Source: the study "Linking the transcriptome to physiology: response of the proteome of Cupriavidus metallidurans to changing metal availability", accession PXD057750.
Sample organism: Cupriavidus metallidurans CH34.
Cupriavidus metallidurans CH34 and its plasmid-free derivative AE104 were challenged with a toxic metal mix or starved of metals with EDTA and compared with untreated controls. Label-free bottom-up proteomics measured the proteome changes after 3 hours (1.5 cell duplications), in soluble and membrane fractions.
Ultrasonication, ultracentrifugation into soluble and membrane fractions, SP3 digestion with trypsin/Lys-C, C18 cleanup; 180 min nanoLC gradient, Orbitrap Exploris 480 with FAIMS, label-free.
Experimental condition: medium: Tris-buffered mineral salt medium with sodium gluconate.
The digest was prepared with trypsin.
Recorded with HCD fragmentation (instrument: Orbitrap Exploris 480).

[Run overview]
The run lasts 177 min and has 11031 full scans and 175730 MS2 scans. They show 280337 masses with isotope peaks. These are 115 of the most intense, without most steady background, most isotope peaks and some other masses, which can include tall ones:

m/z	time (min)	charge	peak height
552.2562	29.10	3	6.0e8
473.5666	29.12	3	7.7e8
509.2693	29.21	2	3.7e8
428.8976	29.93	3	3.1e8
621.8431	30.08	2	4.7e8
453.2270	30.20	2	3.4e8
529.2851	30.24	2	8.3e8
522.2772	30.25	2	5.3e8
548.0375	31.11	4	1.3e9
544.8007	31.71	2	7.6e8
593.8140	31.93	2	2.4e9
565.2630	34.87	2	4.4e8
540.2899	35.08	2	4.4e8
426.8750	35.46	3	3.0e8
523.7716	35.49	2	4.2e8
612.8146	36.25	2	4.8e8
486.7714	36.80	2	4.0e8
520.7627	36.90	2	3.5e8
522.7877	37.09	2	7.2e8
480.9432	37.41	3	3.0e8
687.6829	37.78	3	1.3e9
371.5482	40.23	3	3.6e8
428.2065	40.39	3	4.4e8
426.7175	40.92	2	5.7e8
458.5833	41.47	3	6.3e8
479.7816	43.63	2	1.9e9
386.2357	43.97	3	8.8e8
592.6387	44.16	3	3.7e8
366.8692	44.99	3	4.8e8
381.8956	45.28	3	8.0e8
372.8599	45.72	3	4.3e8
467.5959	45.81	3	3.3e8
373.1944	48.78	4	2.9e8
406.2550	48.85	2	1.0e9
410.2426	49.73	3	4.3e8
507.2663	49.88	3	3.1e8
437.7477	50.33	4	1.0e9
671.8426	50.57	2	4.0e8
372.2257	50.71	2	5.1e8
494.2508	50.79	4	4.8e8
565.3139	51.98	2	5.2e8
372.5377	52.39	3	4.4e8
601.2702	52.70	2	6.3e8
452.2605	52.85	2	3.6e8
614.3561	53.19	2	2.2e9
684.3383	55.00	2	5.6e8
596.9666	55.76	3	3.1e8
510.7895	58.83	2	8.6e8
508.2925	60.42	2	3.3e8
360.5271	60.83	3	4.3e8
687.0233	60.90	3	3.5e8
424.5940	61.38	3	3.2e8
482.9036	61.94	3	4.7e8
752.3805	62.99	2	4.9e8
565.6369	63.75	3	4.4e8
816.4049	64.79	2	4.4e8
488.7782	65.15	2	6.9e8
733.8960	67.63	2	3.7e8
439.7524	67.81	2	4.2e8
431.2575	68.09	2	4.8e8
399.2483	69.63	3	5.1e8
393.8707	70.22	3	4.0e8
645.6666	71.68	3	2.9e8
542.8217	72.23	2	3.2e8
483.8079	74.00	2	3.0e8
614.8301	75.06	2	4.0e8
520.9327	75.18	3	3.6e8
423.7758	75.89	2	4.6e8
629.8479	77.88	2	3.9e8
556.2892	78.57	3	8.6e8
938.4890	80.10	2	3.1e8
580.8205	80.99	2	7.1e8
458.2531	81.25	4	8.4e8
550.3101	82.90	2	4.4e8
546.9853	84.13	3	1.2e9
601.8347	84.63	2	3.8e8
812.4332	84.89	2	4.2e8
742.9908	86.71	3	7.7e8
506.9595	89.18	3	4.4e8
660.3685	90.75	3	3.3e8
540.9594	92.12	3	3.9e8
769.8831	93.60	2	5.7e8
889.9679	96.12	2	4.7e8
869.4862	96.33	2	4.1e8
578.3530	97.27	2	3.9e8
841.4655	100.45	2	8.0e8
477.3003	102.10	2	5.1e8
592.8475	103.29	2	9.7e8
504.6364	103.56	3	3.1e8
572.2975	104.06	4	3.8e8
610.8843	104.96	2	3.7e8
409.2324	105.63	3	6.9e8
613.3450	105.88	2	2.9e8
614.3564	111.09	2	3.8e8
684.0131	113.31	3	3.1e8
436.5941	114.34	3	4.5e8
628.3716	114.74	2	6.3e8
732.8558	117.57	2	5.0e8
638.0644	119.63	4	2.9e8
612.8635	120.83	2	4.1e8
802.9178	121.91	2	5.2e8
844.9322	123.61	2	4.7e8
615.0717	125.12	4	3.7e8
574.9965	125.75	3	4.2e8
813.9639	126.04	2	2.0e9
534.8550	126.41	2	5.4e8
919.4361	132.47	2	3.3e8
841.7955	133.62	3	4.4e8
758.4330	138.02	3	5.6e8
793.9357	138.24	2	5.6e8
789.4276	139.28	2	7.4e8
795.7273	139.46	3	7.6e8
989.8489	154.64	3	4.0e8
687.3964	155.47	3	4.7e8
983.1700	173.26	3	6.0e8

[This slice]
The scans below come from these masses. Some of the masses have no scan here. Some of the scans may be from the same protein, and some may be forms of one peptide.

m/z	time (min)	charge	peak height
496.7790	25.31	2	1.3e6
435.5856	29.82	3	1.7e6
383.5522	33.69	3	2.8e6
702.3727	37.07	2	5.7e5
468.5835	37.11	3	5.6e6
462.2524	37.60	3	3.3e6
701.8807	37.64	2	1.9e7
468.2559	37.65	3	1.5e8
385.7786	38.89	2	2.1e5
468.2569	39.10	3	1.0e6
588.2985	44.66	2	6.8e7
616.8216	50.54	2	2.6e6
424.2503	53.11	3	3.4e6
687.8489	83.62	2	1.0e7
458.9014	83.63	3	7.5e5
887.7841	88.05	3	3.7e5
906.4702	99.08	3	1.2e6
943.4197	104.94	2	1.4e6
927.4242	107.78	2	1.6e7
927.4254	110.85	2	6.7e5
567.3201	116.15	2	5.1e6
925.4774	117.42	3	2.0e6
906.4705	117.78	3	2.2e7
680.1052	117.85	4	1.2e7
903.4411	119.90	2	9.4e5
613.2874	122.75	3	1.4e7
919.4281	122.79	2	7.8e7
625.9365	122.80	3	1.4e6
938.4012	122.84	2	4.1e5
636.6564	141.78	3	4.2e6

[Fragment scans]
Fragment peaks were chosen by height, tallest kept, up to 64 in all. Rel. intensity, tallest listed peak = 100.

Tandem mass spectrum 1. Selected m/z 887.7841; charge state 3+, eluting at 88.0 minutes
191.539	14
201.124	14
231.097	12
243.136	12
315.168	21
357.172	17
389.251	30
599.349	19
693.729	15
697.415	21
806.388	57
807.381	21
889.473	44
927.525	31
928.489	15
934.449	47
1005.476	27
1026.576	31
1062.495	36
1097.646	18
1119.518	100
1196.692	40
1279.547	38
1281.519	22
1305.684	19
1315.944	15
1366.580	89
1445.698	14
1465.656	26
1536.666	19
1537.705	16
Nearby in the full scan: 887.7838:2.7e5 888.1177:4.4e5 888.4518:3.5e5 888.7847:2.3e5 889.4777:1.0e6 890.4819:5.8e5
Top hit: LKEAGVVTEVVAVSC[Carbamidomethyl]GGAQC[Carbamidomethyl]QETLR
Estimated probability: 99%
Protein: a variant or close relative of Electron transfer flavoprotein subunit beta (etfB, Q1LQF3)
Annotated peaks:
201.124 int(VT)
231.097 int(TE)
315.168 y5-NH3^2
389.251 y3
697.415 b7
806.388 y6
927.525 b9
928.489 b19^2
934.449 y7
1005.476 y8
1026.576 b10
1062.495 y9
1119.518 y10
1196.692 b12
1279.547 y11
1366.580 y12
1465.656 y13
1536.666 y14

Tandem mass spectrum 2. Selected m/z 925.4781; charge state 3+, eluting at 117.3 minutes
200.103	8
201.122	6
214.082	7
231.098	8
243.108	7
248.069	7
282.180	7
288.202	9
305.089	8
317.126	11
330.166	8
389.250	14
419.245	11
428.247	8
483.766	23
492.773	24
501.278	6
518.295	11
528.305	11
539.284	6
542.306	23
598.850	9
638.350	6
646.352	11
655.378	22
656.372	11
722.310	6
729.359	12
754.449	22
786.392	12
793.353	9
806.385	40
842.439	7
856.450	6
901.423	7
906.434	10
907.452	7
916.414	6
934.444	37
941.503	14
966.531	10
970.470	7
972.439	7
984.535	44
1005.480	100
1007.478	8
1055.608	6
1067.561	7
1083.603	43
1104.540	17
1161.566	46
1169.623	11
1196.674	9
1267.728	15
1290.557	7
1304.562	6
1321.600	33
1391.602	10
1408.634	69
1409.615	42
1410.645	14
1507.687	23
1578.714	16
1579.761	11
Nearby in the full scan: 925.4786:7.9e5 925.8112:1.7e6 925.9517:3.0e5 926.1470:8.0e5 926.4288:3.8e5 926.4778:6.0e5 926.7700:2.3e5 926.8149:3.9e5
Top hit: LK[Carbamidomethyl]EAGVVTEVIAVSC[Carbamidomethyl]GVAQC[Carbamidomethyl]QETLR
Estimated probability: 50%
Competing matches: [Carbamidomethyl]-LKEAGVVTEVIAVSC[Carbamidomethyl]GVAQC[Carbamidomethyl]QETLR (prob. 20%); something unlisted (prob. 30%)
Protein: Electron transfer flavoprotein subunit beta (etfB, Q1LQF3), if the peptide is right
Annotated peaks, assuming the first:
200.103 int(AQ)
201.122 int(VT)
231.098 int(TE)
248.069 int(SC[Carbamidomethyl])
282.180 b2-NH3
288.202 y2
305.089 int(SC[Carbamidomethyl]G)
317.126 int(C[Carbamidomethyl]GV)
330.166 int(VTE)
389.250 y3
419.245 b8-H2O^2
428.247 b3
483.766 b9-H2O^2
492.773 b9^2
518.295 y4
539.284 b5-NH3
542.306 b10^2
598.850 b11^2
638.350 b6-NH3
646.352 y5
655.378 b6
754.449 b7
806.385 y6
934.444 y7
966.531 b9-H2O
984.535 b9
1005.480 y8
1055.608 a10
1083.603 b10
1104.540 y9
1161.566 y10
1196.674 b11
1267.728 b12
1304.562 y11-NH3
1321.600 y11
1391.602 y12-NH3
1408.634 y12
1507.687 y13
1578.714 y14

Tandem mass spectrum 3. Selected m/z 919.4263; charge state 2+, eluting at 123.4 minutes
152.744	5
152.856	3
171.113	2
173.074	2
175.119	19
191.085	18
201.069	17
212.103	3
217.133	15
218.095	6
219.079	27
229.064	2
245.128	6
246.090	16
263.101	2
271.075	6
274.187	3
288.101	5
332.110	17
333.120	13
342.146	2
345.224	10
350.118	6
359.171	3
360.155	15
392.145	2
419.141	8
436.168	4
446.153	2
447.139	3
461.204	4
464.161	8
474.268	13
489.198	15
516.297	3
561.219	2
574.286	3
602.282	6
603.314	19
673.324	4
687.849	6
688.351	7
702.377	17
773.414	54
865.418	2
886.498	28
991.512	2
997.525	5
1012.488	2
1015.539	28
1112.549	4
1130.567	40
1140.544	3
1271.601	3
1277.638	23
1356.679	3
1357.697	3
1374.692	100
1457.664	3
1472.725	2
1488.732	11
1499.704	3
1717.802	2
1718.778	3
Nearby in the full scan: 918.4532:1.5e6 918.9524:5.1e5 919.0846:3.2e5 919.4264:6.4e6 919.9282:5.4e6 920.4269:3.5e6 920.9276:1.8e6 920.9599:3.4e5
Top hit: MSMNPFDEIAVEEAVR
Estimated probability: 99%
Protein: Electron transfer flavoprotein subunit beta (etfB, Q1LQF3)
Annotated peaks:
171.113 int(AV)
175.119 y1
191.085 a2
201.069 b2-H2O
212.103 int(NP)
217.133 int(PF-CO)
218.095 int(MN-CO)
219.079 b2
245.128 int(PF)
246.090 int(MN)
263.101 int(FD)
274.187 y2
332.110 b3-H2O
333.120 int(SMN)
345.224 y3
350.118 b3
359.171 int(NPF)
360.155 int(PFD)
392.145 int(FDE)
436.168 a4
446.153 b4-H2O
447.139 b4-NH3
464.161 b4
474.268 y4
489.198 int(PFDE)
561.219 b5
602.282 int(PFDEI)
603.314 y5
687.849 y12^2
688.351 y12^2 iso1
702.377 y6
773.414 y7
886.498 y8
997.525 y9-H2O
1015.539 y9
1112.549 y10-H2O
1130.567 y10
1277.638 y11
1356.679 y12-H2O
1374.692 y12
1488.732 y13

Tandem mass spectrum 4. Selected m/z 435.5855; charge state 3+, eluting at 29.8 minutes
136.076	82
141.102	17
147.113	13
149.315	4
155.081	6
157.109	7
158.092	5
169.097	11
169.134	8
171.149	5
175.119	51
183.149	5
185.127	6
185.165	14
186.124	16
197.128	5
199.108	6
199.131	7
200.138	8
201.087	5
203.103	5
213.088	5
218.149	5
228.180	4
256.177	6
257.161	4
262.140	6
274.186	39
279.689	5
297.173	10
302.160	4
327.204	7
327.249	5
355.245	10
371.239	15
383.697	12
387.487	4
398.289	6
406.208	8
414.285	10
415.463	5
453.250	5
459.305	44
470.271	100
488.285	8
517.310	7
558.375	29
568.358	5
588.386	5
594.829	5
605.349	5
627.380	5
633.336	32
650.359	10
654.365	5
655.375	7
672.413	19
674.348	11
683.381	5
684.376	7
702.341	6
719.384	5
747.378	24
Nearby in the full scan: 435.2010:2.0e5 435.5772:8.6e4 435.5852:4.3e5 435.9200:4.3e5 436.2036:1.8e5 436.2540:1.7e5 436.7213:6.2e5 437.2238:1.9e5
Top hit: RVVDYNVK[Carbamidomethyl]VR
Estimated probability: 90%
Protein: Electron transfer flavoprotein subunit beta (etfB, Q1LQF3)
Annotated peaks:
136.076 immonium Y
157.109 y1-H2O
158.092 y1-NH3
175.119 y1
228.180 a2
256.177 b2
257.161 y2-NH3
274.186 y2
279.689 y4^2
327.249 a3
355.245 b3
453.250 b4-NH3
459.305 y3
470.271 b4
558.375 y4
633.336 b5
672.413 y5
719.384 a6
747.378 b6

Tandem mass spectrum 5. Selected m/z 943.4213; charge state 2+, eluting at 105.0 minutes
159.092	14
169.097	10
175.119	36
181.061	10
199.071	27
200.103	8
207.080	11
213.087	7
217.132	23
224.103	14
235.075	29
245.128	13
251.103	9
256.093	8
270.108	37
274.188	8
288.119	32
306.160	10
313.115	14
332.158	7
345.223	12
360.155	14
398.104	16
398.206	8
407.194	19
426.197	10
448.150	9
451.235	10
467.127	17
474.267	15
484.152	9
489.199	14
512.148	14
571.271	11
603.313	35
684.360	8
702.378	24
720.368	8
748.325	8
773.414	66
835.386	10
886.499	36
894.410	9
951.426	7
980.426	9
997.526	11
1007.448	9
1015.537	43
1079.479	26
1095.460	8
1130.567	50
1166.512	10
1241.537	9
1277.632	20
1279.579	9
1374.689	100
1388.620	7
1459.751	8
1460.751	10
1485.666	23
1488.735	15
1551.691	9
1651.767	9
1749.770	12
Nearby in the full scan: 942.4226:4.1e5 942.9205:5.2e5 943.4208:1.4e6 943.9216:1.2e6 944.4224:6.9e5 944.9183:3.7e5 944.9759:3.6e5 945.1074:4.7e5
Relative to scan 3, the neutral mass is about 47.99 Da heavier. The peaks in common include scan 3's y6, y7, y8, y9, y10, y11, y12 and y13. Shifted by that mass: scan 3's b3 to 398.104, b4 to 512.148.
Top hit: M[Oxidation]SM[Dioxidation]NPFDEIAVEEAVR
Estimated probability: 90%
Protein: Electron transfer flavoprotein subunit beta (etfB, Q1LQF3)
Annotated peaks:
175.119 y1
207.080 a2
217.132 int(PF-CO)
235.075 b2
245.128 int(PF)
274.188 y2
345.223 y3
360.155 int(PFD)
398.104 b3
448.150 b4-CH4SO
474.267 y4
484.152 a4
489.199 int(PFDE)
512.148 b4
603.313 y5
702.378 y6
773.414 y7
886.499 y8
997.526 y9-H2O
1015.537 y9
1130.567 y10
1277.632 y11
1374.689 y12
1488.735 y13
1651.767 y14

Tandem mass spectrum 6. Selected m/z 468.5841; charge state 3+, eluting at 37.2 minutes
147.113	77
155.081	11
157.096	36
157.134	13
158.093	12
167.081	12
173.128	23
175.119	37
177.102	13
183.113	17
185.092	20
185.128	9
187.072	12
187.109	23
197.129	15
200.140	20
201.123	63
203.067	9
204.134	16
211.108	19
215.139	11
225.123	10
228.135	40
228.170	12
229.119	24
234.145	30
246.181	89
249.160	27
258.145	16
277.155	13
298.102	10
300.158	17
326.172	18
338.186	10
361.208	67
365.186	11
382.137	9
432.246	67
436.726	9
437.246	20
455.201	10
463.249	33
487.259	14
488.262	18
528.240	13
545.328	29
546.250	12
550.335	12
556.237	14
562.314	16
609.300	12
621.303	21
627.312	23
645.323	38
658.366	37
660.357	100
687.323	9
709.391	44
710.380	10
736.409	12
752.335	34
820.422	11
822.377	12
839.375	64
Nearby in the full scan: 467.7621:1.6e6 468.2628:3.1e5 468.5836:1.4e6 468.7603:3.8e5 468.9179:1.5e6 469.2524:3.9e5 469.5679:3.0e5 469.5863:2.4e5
Top hit: VKSDGTGVDLAN[Deamidated]VK
Estimated probability: 99%
Protein: Electron transfer flavoprotein subunit beta (etfB, Q1LQF3)
Annotated peaks:
147.113 y1
228.170 b2
246.181 y2
258.145 int(TGV)
300.158 int(DLA)
361.208 y3
432.246 y4
487.259 b5
545.328 y5
627.312 b7-H2O
645.323 b7
660.357 y6

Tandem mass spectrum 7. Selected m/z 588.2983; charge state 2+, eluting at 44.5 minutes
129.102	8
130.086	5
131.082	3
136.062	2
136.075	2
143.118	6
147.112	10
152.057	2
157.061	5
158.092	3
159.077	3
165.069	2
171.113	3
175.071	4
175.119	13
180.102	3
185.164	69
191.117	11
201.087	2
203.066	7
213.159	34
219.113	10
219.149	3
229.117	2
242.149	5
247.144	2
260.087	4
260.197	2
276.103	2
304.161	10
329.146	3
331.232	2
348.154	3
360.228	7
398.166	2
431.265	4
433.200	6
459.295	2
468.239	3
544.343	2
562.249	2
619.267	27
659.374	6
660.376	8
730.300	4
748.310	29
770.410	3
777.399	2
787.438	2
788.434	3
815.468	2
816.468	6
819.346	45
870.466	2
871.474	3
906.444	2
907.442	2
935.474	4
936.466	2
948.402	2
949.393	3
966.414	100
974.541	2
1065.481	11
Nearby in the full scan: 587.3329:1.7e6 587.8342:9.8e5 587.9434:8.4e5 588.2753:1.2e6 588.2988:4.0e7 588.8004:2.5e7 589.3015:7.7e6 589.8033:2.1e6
Top hit: SDGTGVDLANVK
Estimated probability: 90%
Protein: Electron transfer flavoprotein subunit beta (etfB, Q1LQF3)
Annotated peaks:
129.102 y1-H2O
130.086 y1-NH3
147.112 y1
175.071 a2
203.066 b2
260.087 b3
360.228 y3
431.265 y4
544.343 y5
659.374 y6
815.468 y8

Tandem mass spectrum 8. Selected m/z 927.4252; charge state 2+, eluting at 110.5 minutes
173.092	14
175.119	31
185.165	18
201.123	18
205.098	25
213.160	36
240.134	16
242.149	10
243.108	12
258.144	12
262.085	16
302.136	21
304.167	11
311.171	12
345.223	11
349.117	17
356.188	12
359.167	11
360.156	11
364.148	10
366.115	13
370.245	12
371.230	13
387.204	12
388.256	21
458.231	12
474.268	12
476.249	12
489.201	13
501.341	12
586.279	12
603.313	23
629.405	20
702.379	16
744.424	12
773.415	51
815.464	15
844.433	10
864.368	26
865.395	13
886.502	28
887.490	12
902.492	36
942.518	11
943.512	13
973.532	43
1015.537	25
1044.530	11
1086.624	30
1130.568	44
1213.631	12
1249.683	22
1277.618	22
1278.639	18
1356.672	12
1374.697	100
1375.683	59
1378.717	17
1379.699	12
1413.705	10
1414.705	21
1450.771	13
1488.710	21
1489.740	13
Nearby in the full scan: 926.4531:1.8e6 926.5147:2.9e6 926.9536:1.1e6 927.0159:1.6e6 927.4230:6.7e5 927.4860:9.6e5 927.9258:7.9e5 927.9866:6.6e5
Relative to scan 3, the neutral mass is about 16.00 Da heavier. Recurring here: that scan's y4, y5, y6, y7, y8, y9, y10 and y12. Shifted by that mass: scan 3's b3 to 366.115.
Top hit: MSM[Oxidation]NPFDEIAVEEAVR
Estimated probability: 75%
Competing matches: M[Oxidation]SMNPFDEIAVEEAVR (prob. 20%)
Protein: Electron transfer flavoprotein subunit beta (etfB, Q1LQF3)
Annotated peaks, assuming the first:
175.119 y1
345.223 y3
349.117 int(SM[Oxidation]N)
360.156 int(PFD)
366.115 b3
474.268 y4
489.201 int(PFDE)
586.279 y5-NH3
603.313 y5
702.379 y6
773.415 y7
886.502 y8
1015.537 y9
1130.568 y10
1356.672 y12-H2O
1374.697 y12
Apparently also in the isolation window: FGVTAEYLASADQIQIK, charge 2, m/z 927.49; its peaks: b2 205.098, b3 304.167, y3 388.256, b5 476.249, y4 501.341, y6 744.424, y7 815.464, y8 902.492, y9 973.532, y11 1249.683, y12 1378.717

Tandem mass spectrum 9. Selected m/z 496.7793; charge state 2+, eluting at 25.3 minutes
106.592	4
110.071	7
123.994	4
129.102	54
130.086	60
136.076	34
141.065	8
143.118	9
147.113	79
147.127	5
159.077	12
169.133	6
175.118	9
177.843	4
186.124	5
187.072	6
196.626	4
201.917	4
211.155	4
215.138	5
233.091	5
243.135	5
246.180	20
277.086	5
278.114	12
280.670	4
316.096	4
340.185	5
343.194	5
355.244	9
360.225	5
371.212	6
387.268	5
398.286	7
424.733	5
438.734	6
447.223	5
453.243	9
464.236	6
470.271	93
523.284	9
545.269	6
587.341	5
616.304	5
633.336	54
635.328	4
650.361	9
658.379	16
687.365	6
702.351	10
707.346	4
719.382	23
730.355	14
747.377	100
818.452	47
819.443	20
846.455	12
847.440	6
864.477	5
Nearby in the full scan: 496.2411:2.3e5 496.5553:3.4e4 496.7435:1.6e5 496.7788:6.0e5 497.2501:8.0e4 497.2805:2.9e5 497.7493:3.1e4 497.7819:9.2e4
Relative to scan 4, this peptide measures about 312.19 Da lighter. The peaks in common include scan 4's b3, b4, b5 and b6. Shifted by that mass: that scan's y3 to 147.113 (y1 here), y4 to 246.180 (y2 here), y5 to 360.225 (y3 here).
Top hit: RVVDYNVK
Estimated probability: 99%
Protein: Electron transfer flavoprotein subunit beta (etfB, Q1LQF3)
Annotated peaks:
129.102 y1-H2O
130.086 y1-NH3
136.076 immonium Y
147.113 y1
246.180 y2
278.114 int(YN)
343.194 y3-NH3
355.244 b3
360.225 y3
453.243 b4-NH3
470.271 b4
523.284 y4
616.304 b5-NH3
633.336 b5
719.382 y6-H2O
730.355 b6-NH3
747.377 b6
818.452 a7
846.455 b7

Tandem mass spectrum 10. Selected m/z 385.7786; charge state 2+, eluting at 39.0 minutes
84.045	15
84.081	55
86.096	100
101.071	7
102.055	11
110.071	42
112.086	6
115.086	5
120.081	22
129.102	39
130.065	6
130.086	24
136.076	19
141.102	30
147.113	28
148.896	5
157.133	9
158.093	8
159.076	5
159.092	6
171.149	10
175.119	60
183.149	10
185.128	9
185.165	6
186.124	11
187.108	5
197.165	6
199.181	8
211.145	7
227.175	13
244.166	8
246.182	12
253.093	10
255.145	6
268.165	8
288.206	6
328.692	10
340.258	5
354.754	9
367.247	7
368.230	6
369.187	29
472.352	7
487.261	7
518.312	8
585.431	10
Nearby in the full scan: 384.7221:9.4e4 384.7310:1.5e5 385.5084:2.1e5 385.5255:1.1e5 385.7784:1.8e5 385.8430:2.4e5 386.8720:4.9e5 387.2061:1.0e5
Top hit: no peptide assigned

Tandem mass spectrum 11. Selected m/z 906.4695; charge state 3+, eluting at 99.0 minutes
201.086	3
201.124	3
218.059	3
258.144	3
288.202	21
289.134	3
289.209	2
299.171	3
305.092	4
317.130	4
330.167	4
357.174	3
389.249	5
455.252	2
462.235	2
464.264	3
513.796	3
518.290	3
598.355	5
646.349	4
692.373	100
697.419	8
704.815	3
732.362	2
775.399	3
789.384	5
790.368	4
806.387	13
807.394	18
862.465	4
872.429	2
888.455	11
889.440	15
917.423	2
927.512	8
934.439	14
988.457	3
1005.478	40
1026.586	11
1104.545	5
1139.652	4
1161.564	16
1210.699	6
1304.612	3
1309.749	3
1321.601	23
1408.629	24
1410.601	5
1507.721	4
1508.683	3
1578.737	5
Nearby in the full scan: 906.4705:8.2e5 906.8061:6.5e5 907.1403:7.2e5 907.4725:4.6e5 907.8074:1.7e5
Top hit: LKEAGVVTEVIAVSC[Carbamidomethyl]GVAQC[Carbamidomethyl]QETLR
Estimated probability: 99%
Protein: Electron transfer flavoprotein subunit beta (etfB, Q1LQF3)
Annotated peaks:
201.086 int(EA)
201.124 int(VT)
218.059 int(C[Carbamidomethyl]G)
258.144 int(KE)
288.202 y2
299.171 int(VAQ)
305.092 int(SC[Carbamidomethyl]G)
317.130 int(C[Carbamidomethyl]GV)
330.167 int(VTE)
357.174 int(EAGV)
389.249 y3
455.252 b9-H2O^2
464.264 b9^2
513.796 b10^2
518.290 y4
598.355 b6
646.349 y5
697.419 b7
704.815 y12^2
806.387 y6
917.423 y7-NH3
927.512 b9
934.439 y7
988.457 y8-NH3
1005.478 y8
1026.586 b10
1104.545 y9
1139.652 b11
1161.564 y10
1210.699 b12
1309.749 b13
1321.601 y11
1408.629 y12
1507.721 y13
1578.737 y14

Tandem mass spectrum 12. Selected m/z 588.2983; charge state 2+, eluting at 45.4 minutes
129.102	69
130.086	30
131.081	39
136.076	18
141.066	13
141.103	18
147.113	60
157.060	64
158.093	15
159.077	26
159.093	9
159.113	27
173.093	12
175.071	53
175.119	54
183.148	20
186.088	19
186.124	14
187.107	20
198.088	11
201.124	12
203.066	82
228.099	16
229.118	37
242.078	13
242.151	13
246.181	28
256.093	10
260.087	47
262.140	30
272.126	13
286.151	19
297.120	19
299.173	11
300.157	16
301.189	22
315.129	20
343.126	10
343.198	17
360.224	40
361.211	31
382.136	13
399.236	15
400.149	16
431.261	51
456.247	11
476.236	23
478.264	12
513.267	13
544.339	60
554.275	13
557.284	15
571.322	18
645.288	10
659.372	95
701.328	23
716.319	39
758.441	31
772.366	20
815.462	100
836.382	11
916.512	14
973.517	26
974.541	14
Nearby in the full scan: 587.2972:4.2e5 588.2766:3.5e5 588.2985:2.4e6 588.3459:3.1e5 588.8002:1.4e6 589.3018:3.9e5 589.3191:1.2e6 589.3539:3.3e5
Same precursor as scan 7. Shared peaks include that scan's b2, b3, y1, y3, y4, y6 and y8.
Top hit: SDGTGVDLANVK
Estimated probability: 99%
Protein: Electron transfer flavoprotein subunit beta (etfB, Q1LQF3)
Annotated peaks:
129.102 y1-H2O
130.086 y1-NH3
131.081 int(GT-CO)
141.066 int(GT-H2O)
147.113 y1
158.093 int(AN-CO)
159.077 int(GT)
175.071 a2
186.088 int(AN)
201.124 int(DL-CO)
203.066 b2
229.118 int(DL)
242.078 b3-H2O
246.181 y2
260.087 b3
272.126 int(GVD)
299.173 int(LAN)
300.157 int(DLA)
343.126 b4-H2O
343.198 y3-NH3
360.224 y3
400.149 b5-H2O
431.261 y4
478.264 y10-H2O^2
659.372 y6
758.441 y7
815.462 y8
916.512 y9

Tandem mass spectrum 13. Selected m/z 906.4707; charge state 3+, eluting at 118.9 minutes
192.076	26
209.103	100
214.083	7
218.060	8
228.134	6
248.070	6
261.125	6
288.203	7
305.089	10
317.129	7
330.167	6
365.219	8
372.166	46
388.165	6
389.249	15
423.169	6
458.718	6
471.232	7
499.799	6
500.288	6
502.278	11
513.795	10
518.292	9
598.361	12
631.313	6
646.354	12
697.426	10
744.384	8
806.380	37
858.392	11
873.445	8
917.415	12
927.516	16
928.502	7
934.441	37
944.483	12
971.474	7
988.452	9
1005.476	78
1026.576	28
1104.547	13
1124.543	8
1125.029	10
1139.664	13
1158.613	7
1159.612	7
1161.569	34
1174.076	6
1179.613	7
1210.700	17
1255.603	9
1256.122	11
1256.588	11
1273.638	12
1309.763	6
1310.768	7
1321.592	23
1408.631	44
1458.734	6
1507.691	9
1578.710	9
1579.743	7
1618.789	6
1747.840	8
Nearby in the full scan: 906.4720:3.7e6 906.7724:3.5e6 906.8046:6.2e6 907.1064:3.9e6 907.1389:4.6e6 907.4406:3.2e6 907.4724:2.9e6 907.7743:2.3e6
Same precursor as scan 11, but 20 min later. The peaks in common include scan 11's y7, y8, y9, y10, y11, y12, y13 and y14.
Top hit: LKEAGVVTEVIAVSC[Carbamidomethyl]GVAQC[Carbamidomethyl]QETLR
Estimated probability: 99%
Protein: Electron transfer flavoprotein subunit beta (etfB, Q1LQF3)
Annotated peaks:
218.060 int(C[Carbamidomethyl]G)
228.134 int(AGV)
248.070 int(SC[Carbamidomethyl])
288.203 y2
305.089 int(SC[Carbamidomethyl]G)
317.129 int(C[Carbamidomethyl]GV)
330.167 int(VTE)
388.165 int(C[Carbamidomethyl]GVA)
389.249 y3
458.718 y7-H2O^2
500.288 y4-H2O
513.795 b10^2
518.292 y4
598.361 b6
646.354 y5
697.426 b7
806.380 y6
917.415 y7-NH3
927.516 b9
934.441 y7
988.452 y8-NH3
1005.476 y8
1026.576 b10
1104.547 y9
1139.664 b11
1161.569 y10
1174.076 y22^2
1210.700 b12
1309.763 b13
1310.768 b13 iso1
1321.592 y11
1408.631 y12
1507.691 y13
1578.710 y14

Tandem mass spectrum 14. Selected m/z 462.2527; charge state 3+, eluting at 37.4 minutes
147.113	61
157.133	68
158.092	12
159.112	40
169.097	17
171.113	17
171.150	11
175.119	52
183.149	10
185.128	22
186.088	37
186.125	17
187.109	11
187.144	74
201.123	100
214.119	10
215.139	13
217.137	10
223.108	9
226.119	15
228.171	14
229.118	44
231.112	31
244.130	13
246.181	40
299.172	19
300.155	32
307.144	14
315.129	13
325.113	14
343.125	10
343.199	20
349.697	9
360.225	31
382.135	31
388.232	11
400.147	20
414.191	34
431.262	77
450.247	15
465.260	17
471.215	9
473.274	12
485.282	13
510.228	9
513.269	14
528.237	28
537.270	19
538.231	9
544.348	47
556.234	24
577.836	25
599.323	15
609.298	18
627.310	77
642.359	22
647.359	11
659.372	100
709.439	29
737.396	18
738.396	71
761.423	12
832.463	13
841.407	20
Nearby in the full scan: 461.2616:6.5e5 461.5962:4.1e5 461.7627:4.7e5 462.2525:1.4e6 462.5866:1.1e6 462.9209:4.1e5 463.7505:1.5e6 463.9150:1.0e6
Against scan 6, this peptide measures about 18.99 Da lighter. Shared peaks include scan 6's b2, y1 and y2.
Top hit: VKSDGT[Dehydrated]GVDLANVK
Estimated probability: 50%
Competing matches: VKSD[Dehydrated]GTGVDLANVK (prob. 20%); VKS[Dehydrated]DGTGVDLANVK (prob. 15%)
Protein: Electron transfer flavoprotein subunit beta (etfB, Q1LQF3)
Annotated peaks, assuming the first:
147.113 y1
228.171 b2
244.130 b5^2
246.181 y2
299.172 int(LAN)
300.155 int(DLA)
343.125 int(SDGT[Dehydrated])
343.199 y3-NH3
360.225 y3
431.262 y4
513.269 b11^2
544.348 y5
609.298 b7-H2O
627.310 b7
659.372 y6
841.407 b9

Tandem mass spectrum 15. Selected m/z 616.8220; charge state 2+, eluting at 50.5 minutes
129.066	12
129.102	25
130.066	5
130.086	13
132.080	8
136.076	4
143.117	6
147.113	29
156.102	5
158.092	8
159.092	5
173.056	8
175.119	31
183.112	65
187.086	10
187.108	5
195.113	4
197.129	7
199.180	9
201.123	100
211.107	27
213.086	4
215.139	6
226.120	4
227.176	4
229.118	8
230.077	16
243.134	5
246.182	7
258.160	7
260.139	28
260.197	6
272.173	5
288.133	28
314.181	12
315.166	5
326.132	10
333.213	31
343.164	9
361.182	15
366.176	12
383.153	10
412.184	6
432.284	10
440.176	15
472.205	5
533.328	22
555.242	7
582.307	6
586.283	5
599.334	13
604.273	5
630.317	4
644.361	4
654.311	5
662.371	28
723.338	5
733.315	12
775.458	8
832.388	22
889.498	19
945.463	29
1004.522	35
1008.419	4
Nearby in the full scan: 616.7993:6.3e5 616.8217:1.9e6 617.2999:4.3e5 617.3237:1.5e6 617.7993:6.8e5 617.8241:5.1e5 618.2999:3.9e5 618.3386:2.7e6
Top hit: EVDGGLETVSVK
Estimated probability: 99%
Protein: a variant or close relative of Electron transfer flavoprotein subunit beta (etfB, Q1LQF3)
Annotated peaks:
129.102 y1-H2O
130.086 y1-NH3
147.113 y1
173.056 int(DG)
187.108 int(VS)
201.123 a2
211.107 b2-H2O
215.139 int(LE-CO)
229.118 b2
230.077 int(DGG)
243.134 int(LE)
246.182 y2
326.132 b3-H2O
333.213 y3
383.153 b4-H2O
432.284 y4
440.176 b5-H2O
533.328 y5
644.361 y6-H2O
662.371 y6
775.458 y7
889.498 y9
1004.522 y10

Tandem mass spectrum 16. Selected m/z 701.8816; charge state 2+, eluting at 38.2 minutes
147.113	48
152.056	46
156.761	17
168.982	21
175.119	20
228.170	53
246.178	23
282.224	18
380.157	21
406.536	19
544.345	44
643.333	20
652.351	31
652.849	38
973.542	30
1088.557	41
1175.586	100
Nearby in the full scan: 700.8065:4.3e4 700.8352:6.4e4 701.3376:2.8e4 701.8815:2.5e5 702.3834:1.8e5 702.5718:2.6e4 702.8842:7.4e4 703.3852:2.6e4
Compared with scan 6, the neutral mass is about 0.98 Da lighter. The peaks in common include that scan's b2, y1 and y2. Shifted by that mass: that scan's y5 to 544.345.
Top hit: VKSDGTGVDLANVK
Estimated probability: 99%
Protein: Electron transfer flavoprotein subunit beta (etfB, Q1LQF3)
Annotated peaks:
147.113 y1
228.170 b2
246.178 y2
544.345 y5
643.333 y13-H2O^2
652.351 y13^2
652.849 y13^2 iso1
973.542 y10
1088.557 y11
1175.586 y12

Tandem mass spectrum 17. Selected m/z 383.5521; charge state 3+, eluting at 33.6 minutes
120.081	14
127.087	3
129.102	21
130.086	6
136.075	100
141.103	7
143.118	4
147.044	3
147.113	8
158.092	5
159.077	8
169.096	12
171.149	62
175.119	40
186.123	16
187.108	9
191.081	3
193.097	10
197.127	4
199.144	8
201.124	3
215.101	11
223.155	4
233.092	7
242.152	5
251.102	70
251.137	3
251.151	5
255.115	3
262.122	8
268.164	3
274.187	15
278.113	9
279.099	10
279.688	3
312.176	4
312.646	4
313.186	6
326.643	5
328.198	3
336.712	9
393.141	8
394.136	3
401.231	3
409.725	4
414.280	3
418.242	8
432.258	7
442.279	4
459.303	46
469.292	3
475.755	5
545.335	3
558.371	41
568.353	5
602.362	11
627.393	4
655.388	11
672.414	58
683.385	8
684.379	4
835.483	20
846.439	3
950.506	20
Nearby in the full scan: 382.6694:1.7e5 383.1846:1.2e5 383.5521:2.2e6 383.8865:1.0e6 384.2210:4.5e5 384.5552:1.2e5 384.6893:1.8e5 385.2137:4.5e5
Relative to scan 4, this peptide measures about 156.10 Da lighter. Recurring here: scan 4's y1, y2, y3, y4, y4^2 and y5. Moved by the same mass: scan 4's b3 to 199.144 (b2 here).
Top hit: VVDYNVK[Carbamidomethyl]VR
Estimated probability: 90%
Protein: Electron transfer flavoprotein subunit beta (etfB, Q1LQF3)
Annotated peaks:
136.075 immonium Y
158.092 y1-NH3
171.149 a2
175.119 y1
187.108 int(VD-CO)
199.144 b2
215.101 int(VD)
251.102 int(DY-CO)
274.187 y2
278.113 int(YN)
279.099 int(DY)
279.688 y4^2
328.198 y5-NH3^2
336.712 y5^2
393.141 int(DYN)
409.725 y6-NH3^2
418.242 y6^2
442.279 y3-NH3
459.303 y3
475.755 y7^2
558.371 y4
655.388 y5-NH3
672.414 y5
835.483 y6
950.506 y7

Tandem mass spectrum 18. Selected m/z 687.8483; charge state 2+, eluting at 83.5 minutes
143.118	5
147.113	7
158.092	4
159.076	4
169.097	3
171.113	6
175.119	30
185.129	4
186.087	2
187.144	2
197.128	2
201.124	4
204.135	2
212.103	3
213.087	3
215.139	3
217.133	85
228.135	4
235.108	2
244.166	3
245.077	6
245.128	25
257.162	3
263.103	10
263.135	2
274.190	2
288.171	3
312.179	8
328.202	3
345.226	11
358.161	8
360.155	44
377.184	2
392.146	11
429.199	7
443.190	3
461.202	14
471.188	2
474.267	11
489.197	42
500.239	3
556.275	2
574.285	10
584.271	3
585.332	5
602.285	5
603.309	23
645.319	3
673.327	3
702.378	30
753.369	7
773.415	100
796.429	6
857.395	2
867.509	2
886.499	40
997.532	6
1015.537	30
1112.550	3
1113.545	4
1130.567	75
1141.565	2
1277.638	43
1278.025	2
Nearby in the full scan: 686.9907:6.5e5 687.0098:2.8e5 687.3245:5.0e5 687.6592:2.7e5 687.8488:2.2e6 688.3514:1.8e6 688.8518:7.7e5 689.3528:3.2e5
Compared with scan 3, the neutral mass is about 463.16 Da lighter. Shared peaks include that scan's y4, y5, y6, y7, y8, y9, y10 and y11.
Top hit: PFDEIAVEEAVR
Estimated probability: 99%
Protein: Electron transfer flavoprotein subunit beta (etfB, Q1LQF3)
Annotated peaks:
143.118 int(AV-CO)
158.092 y1-NH3
171.113 int(AV)
175.119 y1
185.129 int(IA)
217.133 a2
235.108 int(FD-CO)
245.077 int(DE)
245.128 b2
257.162 y2-NH3
263.103 int(FD)
274.190 y2
345.226 y3
358.161 int(DEI)
360.155 b3
392.146 int(FDE)
429.199 int(DEIA)
461.202 a4
471.188 b4-H2O
474.267 y4
489.197 b4
574.285 a5
584.271 b5-H2O
602.285 b5
603.309 y5
702.378 y6
773.415 y7
886.499 y8
997.532 y9-H2O
1015.537 y9
1112.550 y10-H2O
1113.545 y10-NH3
1130.567 y10
1277.638 y11

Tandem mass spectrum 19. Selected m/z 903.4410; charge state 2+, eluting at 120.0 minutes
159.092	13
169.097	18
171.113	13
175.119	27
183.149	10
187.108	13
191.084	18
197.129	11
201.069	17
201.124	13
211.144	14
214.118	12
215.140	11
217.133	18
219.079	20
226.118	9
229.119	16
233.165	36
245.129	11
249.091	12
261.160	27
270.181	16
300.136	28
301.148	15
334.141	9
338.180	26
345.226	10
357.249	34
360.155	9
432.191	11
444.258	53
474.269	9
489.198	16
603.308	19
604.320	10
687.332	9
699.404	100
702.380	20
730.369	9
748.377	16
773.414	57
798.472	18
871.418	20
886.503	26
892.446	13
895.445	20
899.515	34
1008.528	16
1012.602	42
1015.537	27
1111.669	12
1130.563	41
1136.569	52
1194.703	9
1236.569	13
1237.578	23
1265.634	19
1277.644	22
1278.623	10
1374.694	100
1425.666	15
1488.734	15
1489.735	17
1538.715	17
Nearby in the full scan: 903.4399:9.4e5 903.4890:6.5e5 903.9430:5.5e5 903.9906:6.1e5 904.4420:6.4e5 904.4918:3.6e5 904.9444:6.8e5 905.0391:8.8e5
Relative to scan 18, this peptide measures about 431.19 Da heavier. Recurring here: that scan's y4, y5, y6, y7, y8, y9, y10 and y11.
Top hit: MSVNPFDEIAVEEAVR
Estimated probability: 99%
Protein: a variant or close relative of Electron transfer flavoprotein subunit beta (etfB, Q1LQF3)
Annotated peaks:
175.119 y1
191.084 a2
201.069 b2-H2O
219.079 b2
300.136 b3-H2O
301.148 int(SVN)
345.226 y3
360.155 int(PFD)
432.191 b4
474.269 y4
489.198 int(PFDE)
603.308 y5
702.380 y6
773.414 y7
886.503 y8
1015.537 y9
1130.563 y10
1277.644 y11
1374.694 y12
1488.734 y13
1489.735 y13 iso1

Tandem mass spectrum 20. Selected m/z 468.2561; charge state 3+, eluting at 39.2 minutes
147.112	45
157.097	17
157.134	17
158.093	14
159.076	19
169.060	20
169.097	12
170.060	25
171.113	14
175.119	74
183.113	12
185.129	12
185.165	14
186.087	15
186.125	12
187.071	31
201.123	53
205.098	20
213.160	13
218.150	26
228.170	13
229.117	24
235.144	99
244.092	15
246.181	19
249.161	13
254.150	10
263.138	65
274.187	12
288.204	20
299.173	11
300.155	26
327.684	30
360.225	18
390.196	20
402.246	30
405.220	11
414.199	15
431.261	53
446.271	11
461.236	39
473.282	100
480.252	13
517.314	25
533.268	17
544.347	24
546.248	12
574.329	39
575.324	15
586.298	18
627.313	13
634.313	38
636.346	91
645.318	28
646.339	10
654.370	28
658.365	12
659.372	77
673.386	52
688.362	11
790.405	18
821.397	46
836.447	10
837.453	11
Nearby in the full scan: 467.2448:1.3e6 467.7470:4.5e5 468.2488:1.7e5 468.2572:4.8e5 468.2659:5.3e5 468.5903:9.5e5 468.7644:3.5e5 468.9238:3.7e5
Same neutral mass as scan 16, at another charge. Shared peaks include scan 16's b2, y1, y2 and y5.
Top hit: VKSDGTGVDLANVK
Estimated probability: 99%
Protein: Electron transfer flavoprotein subunit beta (etfB, Q1LQF3)
Annotated peaks:
147.112 y1
228.170 b2
246.181 y2
360.225 y3
431.261 y4
544.347 y5
627.313 b7-H2O
645.318 b7
659.372 y6

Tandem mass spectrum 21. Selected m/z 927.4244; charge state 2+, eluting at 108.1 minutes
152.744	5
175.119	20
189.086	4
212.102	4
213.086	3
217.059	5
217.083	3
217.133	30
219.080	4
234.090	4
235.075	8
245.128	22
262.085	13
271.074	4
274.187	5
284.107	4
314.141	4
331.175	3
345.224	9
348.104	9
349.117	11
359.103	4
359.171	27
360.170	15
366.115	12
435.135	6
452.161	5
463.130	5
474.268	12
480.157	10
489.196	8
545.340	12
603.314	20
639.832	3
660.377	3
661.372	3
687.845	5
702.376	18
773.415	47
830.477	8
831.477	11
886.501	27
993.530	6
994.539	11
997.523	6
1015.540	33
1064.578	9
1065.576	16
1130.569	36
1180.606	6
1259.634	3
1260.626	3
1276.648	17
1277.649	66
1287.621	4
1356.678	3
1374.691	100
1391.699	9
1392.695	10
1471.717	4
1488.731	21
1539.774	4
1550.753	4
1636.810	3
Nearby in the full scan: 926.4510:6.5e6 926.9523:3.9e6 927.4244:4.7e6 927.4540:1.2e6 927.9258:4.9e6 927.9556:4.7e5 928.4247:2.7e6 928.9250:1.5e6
Compared with scan 3, the neutral mass is about 16.00 Da heavier. Recurring here: that scan's y6, y7, y8, y9, y10, y12, y12^2 and y13. Moved by the same mass: that scan's b2 to 235.075, b3 to 366.115, b4 to 480.157.
Top hit: M[Oxidation]SMNPFDEIAVEEAVR
Estimated probability: 60%
Competing matches: MSM[Oxidation]NPFDEIAVEEAVR (prob. 40%)
Protein: Electron transfer flavoprotein subunit beta (etfB, Q1LQF3)
Annotated peaks, assuming the first:
175.119 y1
212.102 int(NP)
217.133 int(PF-CO)
219.080 int(SM)
235.075 b2
245.128 int(PF)
274.187 y2
345.224 y3
348.104 b3-H2O
359.171 int(NPF)
366.115 b3
452.161 a4
463.130 b4-NH3
474.268 y4
480.157 b4
489.196 int(PFDE)
603.314 y5
687.845 y12^2
702.376 y6
773.415 y7
886.501 y8
997.523 y9-H2O
1015.540 y9
1130.569 y10
1259.634 y11-H2O
1356.678 y12-H2O
1374.691 y12
1471.717 y13-NH3
1488.731 y13

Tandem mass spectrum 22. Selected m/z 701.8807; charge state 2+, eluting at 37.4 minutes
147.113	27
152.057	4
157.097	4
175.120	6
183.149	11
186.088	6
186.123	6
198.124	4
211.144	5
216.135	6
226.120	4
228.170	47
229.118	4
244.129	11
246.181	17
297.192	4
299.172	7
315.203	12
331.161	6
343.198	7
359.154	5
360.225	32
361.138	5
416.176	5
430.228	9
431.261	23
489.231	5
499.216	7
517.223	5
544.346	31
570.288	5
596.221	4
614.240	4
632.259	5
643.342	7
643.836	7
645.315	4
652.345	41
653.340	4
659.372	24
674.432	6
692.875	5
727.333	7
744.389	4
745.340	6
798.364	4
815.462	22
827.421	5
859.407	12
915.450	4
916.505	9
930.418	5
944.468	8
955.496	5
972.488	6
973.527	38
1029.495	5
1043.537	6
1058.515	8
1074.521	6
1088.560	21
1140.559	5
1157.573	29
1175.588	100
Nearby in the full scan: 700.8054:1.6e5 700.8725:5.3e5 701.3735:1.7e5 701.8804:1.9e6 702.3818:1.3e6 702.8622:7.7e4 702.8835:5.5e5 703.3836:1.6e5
The same neutral mass as scan 20, in a different charge state, but 2 min earlier. Shared peaks include that scan's b2, b7, y1, y2, y3, y4, y5 and y6.
Top hit: VKSDGTGVDLANVK
Estimated probability: 99%
Protein: Electron transfer flavoprotein subunit beta (etfB, Q1LQF3)
Annotated peaks:
147.113 y1
157.097 int(GV)
186.088 int(AN)
198.124 int(KS-H2O)
211.144 b2-NH3
216.135 int(KS)
228.170 b2
229.118 int(DL)
246.181 y2
297.192 b3-H2O
299.172 int(LAN)
315.203 b3
331.161 int(KSD)
343.198 y3-NH3
360.225 y3
361.138 int(SDGT)
430.228 b4
431.261 y4
544.346 y5
570.288 b6-H2O
643.342 y13-H2O^2
643.836 y13-NH3^2
645.315 b7
652.345 y13^2
659.372 y6
692.875 precursor-H2O^2
744.389 b8
815.462 y8
859.407 b9
916.505 y9
972.488 b10
973.527 y10
1043.537 b11
1088.560 y11
1140.559 b12-NH3
1157.573 b12
1175.588 y12

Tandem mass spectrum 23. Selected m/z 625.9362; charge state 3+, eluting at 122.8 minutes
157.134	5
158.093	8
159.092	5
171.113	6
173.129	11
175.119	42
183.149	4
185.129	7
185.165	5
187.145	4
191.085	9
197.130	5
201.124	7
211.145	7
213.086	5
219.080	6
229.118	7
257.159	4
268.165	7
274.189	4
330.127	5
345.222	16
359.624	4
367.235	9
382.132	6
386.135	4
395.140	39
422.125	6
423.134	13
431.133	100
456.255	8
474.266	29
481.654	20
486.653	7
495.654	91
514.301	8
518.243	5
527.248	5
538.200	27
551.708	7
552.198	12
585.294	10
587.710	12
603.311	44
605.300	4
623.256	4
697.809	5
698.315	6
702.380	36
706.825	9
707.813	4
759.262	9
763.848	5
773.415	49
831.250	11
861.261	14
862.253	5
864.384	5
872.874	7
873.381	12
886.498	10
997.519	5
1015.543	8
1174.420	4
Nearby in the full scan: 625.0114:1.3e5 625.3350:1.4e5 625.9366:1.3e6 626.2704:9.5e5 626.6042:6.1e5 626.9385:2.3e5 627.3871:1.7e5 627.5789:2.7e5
Against scan 3, the neutral mass is about 37.95 Da heavier. Shared peaks include that scan's y2, y3, y4, y5, y6, y7, y8 and y9. Moved by the same mass, divided by the ion's charge: scan 3's y12^2 to 706.825.
Top hit: MSMNPFDEIAVEEAVR, carrying a calcium ion in place of two protons (+37.947 Da) at an undetermined site
Estimated probability: 90%
Protein: Electron transfer flavoprotein subunit beta (etfB, Q1LQF3)
Annotated peaks:
158.093 y1-NH3
175.119 y1
191.085 a2
219.080 b2
257.159 y2-NH3
274.189 y2
330.127 int(EEA)
345.222 y3
456.255 y4-H2O
474.266 y4
585.294 y5-H2O
603.311 y5
697.809 y12-H2O^2
698.315 y12-NH3^2
702.380 y6
706.825 y12^2
763.848 y13^2
773.415 y7
861.261 b7
872.874 y15^2
873.381 y15^2 iso1
886.498 y8
997.519 y9-H2O
1015.543 y9
1174.420 b10

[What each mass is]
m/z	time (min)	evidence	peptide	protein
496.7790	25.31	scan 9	RVVDYNVK	etfB
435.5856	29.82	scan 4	RVVDYNVK[Carbamidomethyl]VR	etfB
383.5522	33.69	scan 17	VVDYNVK[Carbamidomethyl]VR	etfB
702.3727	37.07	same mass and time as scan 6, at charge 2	VKSDGTGVDLAN[Deamidated]VK	etfB
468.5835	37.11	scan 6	VKSDGTGVDLAN[Deamidated]VK	etfB
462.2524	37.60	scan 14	VKSDGT[Dehydrated]GVDLANVK (site uncertain)	etfB
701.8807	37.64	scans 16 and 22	VKSDGTGVDLANVK	etfB
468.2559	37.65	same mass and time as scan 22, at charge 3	VKSDGTGVDLANVK	etfB
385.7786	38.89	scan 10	unlabelled	-
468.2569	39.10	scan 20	VKSDGTGVDLANVK	etfB
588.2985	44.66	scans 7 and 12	SDGTGVDLANVK	etfB
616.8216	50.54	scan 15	EVDGGLETVSVK	a variant or close relative of etfB
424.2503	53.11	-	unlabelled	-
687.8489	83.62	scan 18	PFDEIAVEEAVR	etfB
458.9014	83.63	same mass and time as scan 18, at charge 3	PFDEIAVEEAVR	etfB
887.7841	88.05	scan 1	LKEAGVVTEVVAVSC[Carbamidomethyl]GGAQC[Carbamidomethyl]QETLR	a variant or close relative of etfB
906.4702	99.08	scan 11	LKEAGVVTEVIAVSC[Carbamidomethyl]GVAQC[Carbamidomethyl]QETLR	etfB
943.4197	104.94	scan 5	M[Oxidation]SM[Dioxidation]NPFDEIAVEEAVR	etfB
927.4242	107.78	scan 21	M[Oxidation]SMNPFDEIAVEEAVR (site uncertain)	etfB
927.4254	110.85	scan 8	MSM[Oxidation]NPFDEIAVEEAVR (site uncertain)	etfB
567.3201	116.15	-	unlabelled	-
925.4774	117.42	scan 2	LK[Carbamidomethyl]EAGVVTEVIAVSC[Carbamidomethyl]GVAQC[Carbamidomethyl]QETLR (uncertain)	etfB, if the peptide is right
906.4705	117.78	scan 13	LKEAGVVTEVIAVSC[Carbamidomethyl]GVAQC[Carbamidomethyl]QETLR	etfB
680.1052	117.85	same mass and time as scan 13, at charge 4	LKEAGVVTEVIAVSC[Carbamidomethyl]GVAQC[Carbamidomethyl]QETLR	etfB
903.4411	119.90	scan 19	MSVNPFDEIAVEEAVR	a variant or close relative of etfB
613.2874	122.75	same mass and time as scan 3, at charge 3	MSMNPFDEIAVEEAVR	etfB
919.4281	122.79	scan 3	MSMNPFDEIAVEEAVR	etfB
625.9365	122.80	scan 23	MSMNPFDEIAVEEAVR plus a calcium ion in place of two protons (+37.947 Da), site not determined	etfB
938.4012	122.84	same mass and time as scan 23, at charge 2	MSMNPFDEIAVEEAVR and a calcium ion in place of two protons (+37.947 Da), position not fixed by the fragments	etfB
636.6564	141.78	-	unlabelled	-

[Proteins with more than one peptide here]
- Scans 1, 3, 4, 5, 6, 7, 8, 9, 11, 12, 13, 14, 15, 16, 17, 18, 19, 20, 21, 22 and 23: 11 peptides of Electron transfer flavoprotein subunit beta (etfB, Q1LQF3) or of its close relatives. Scan 2 may belong here too.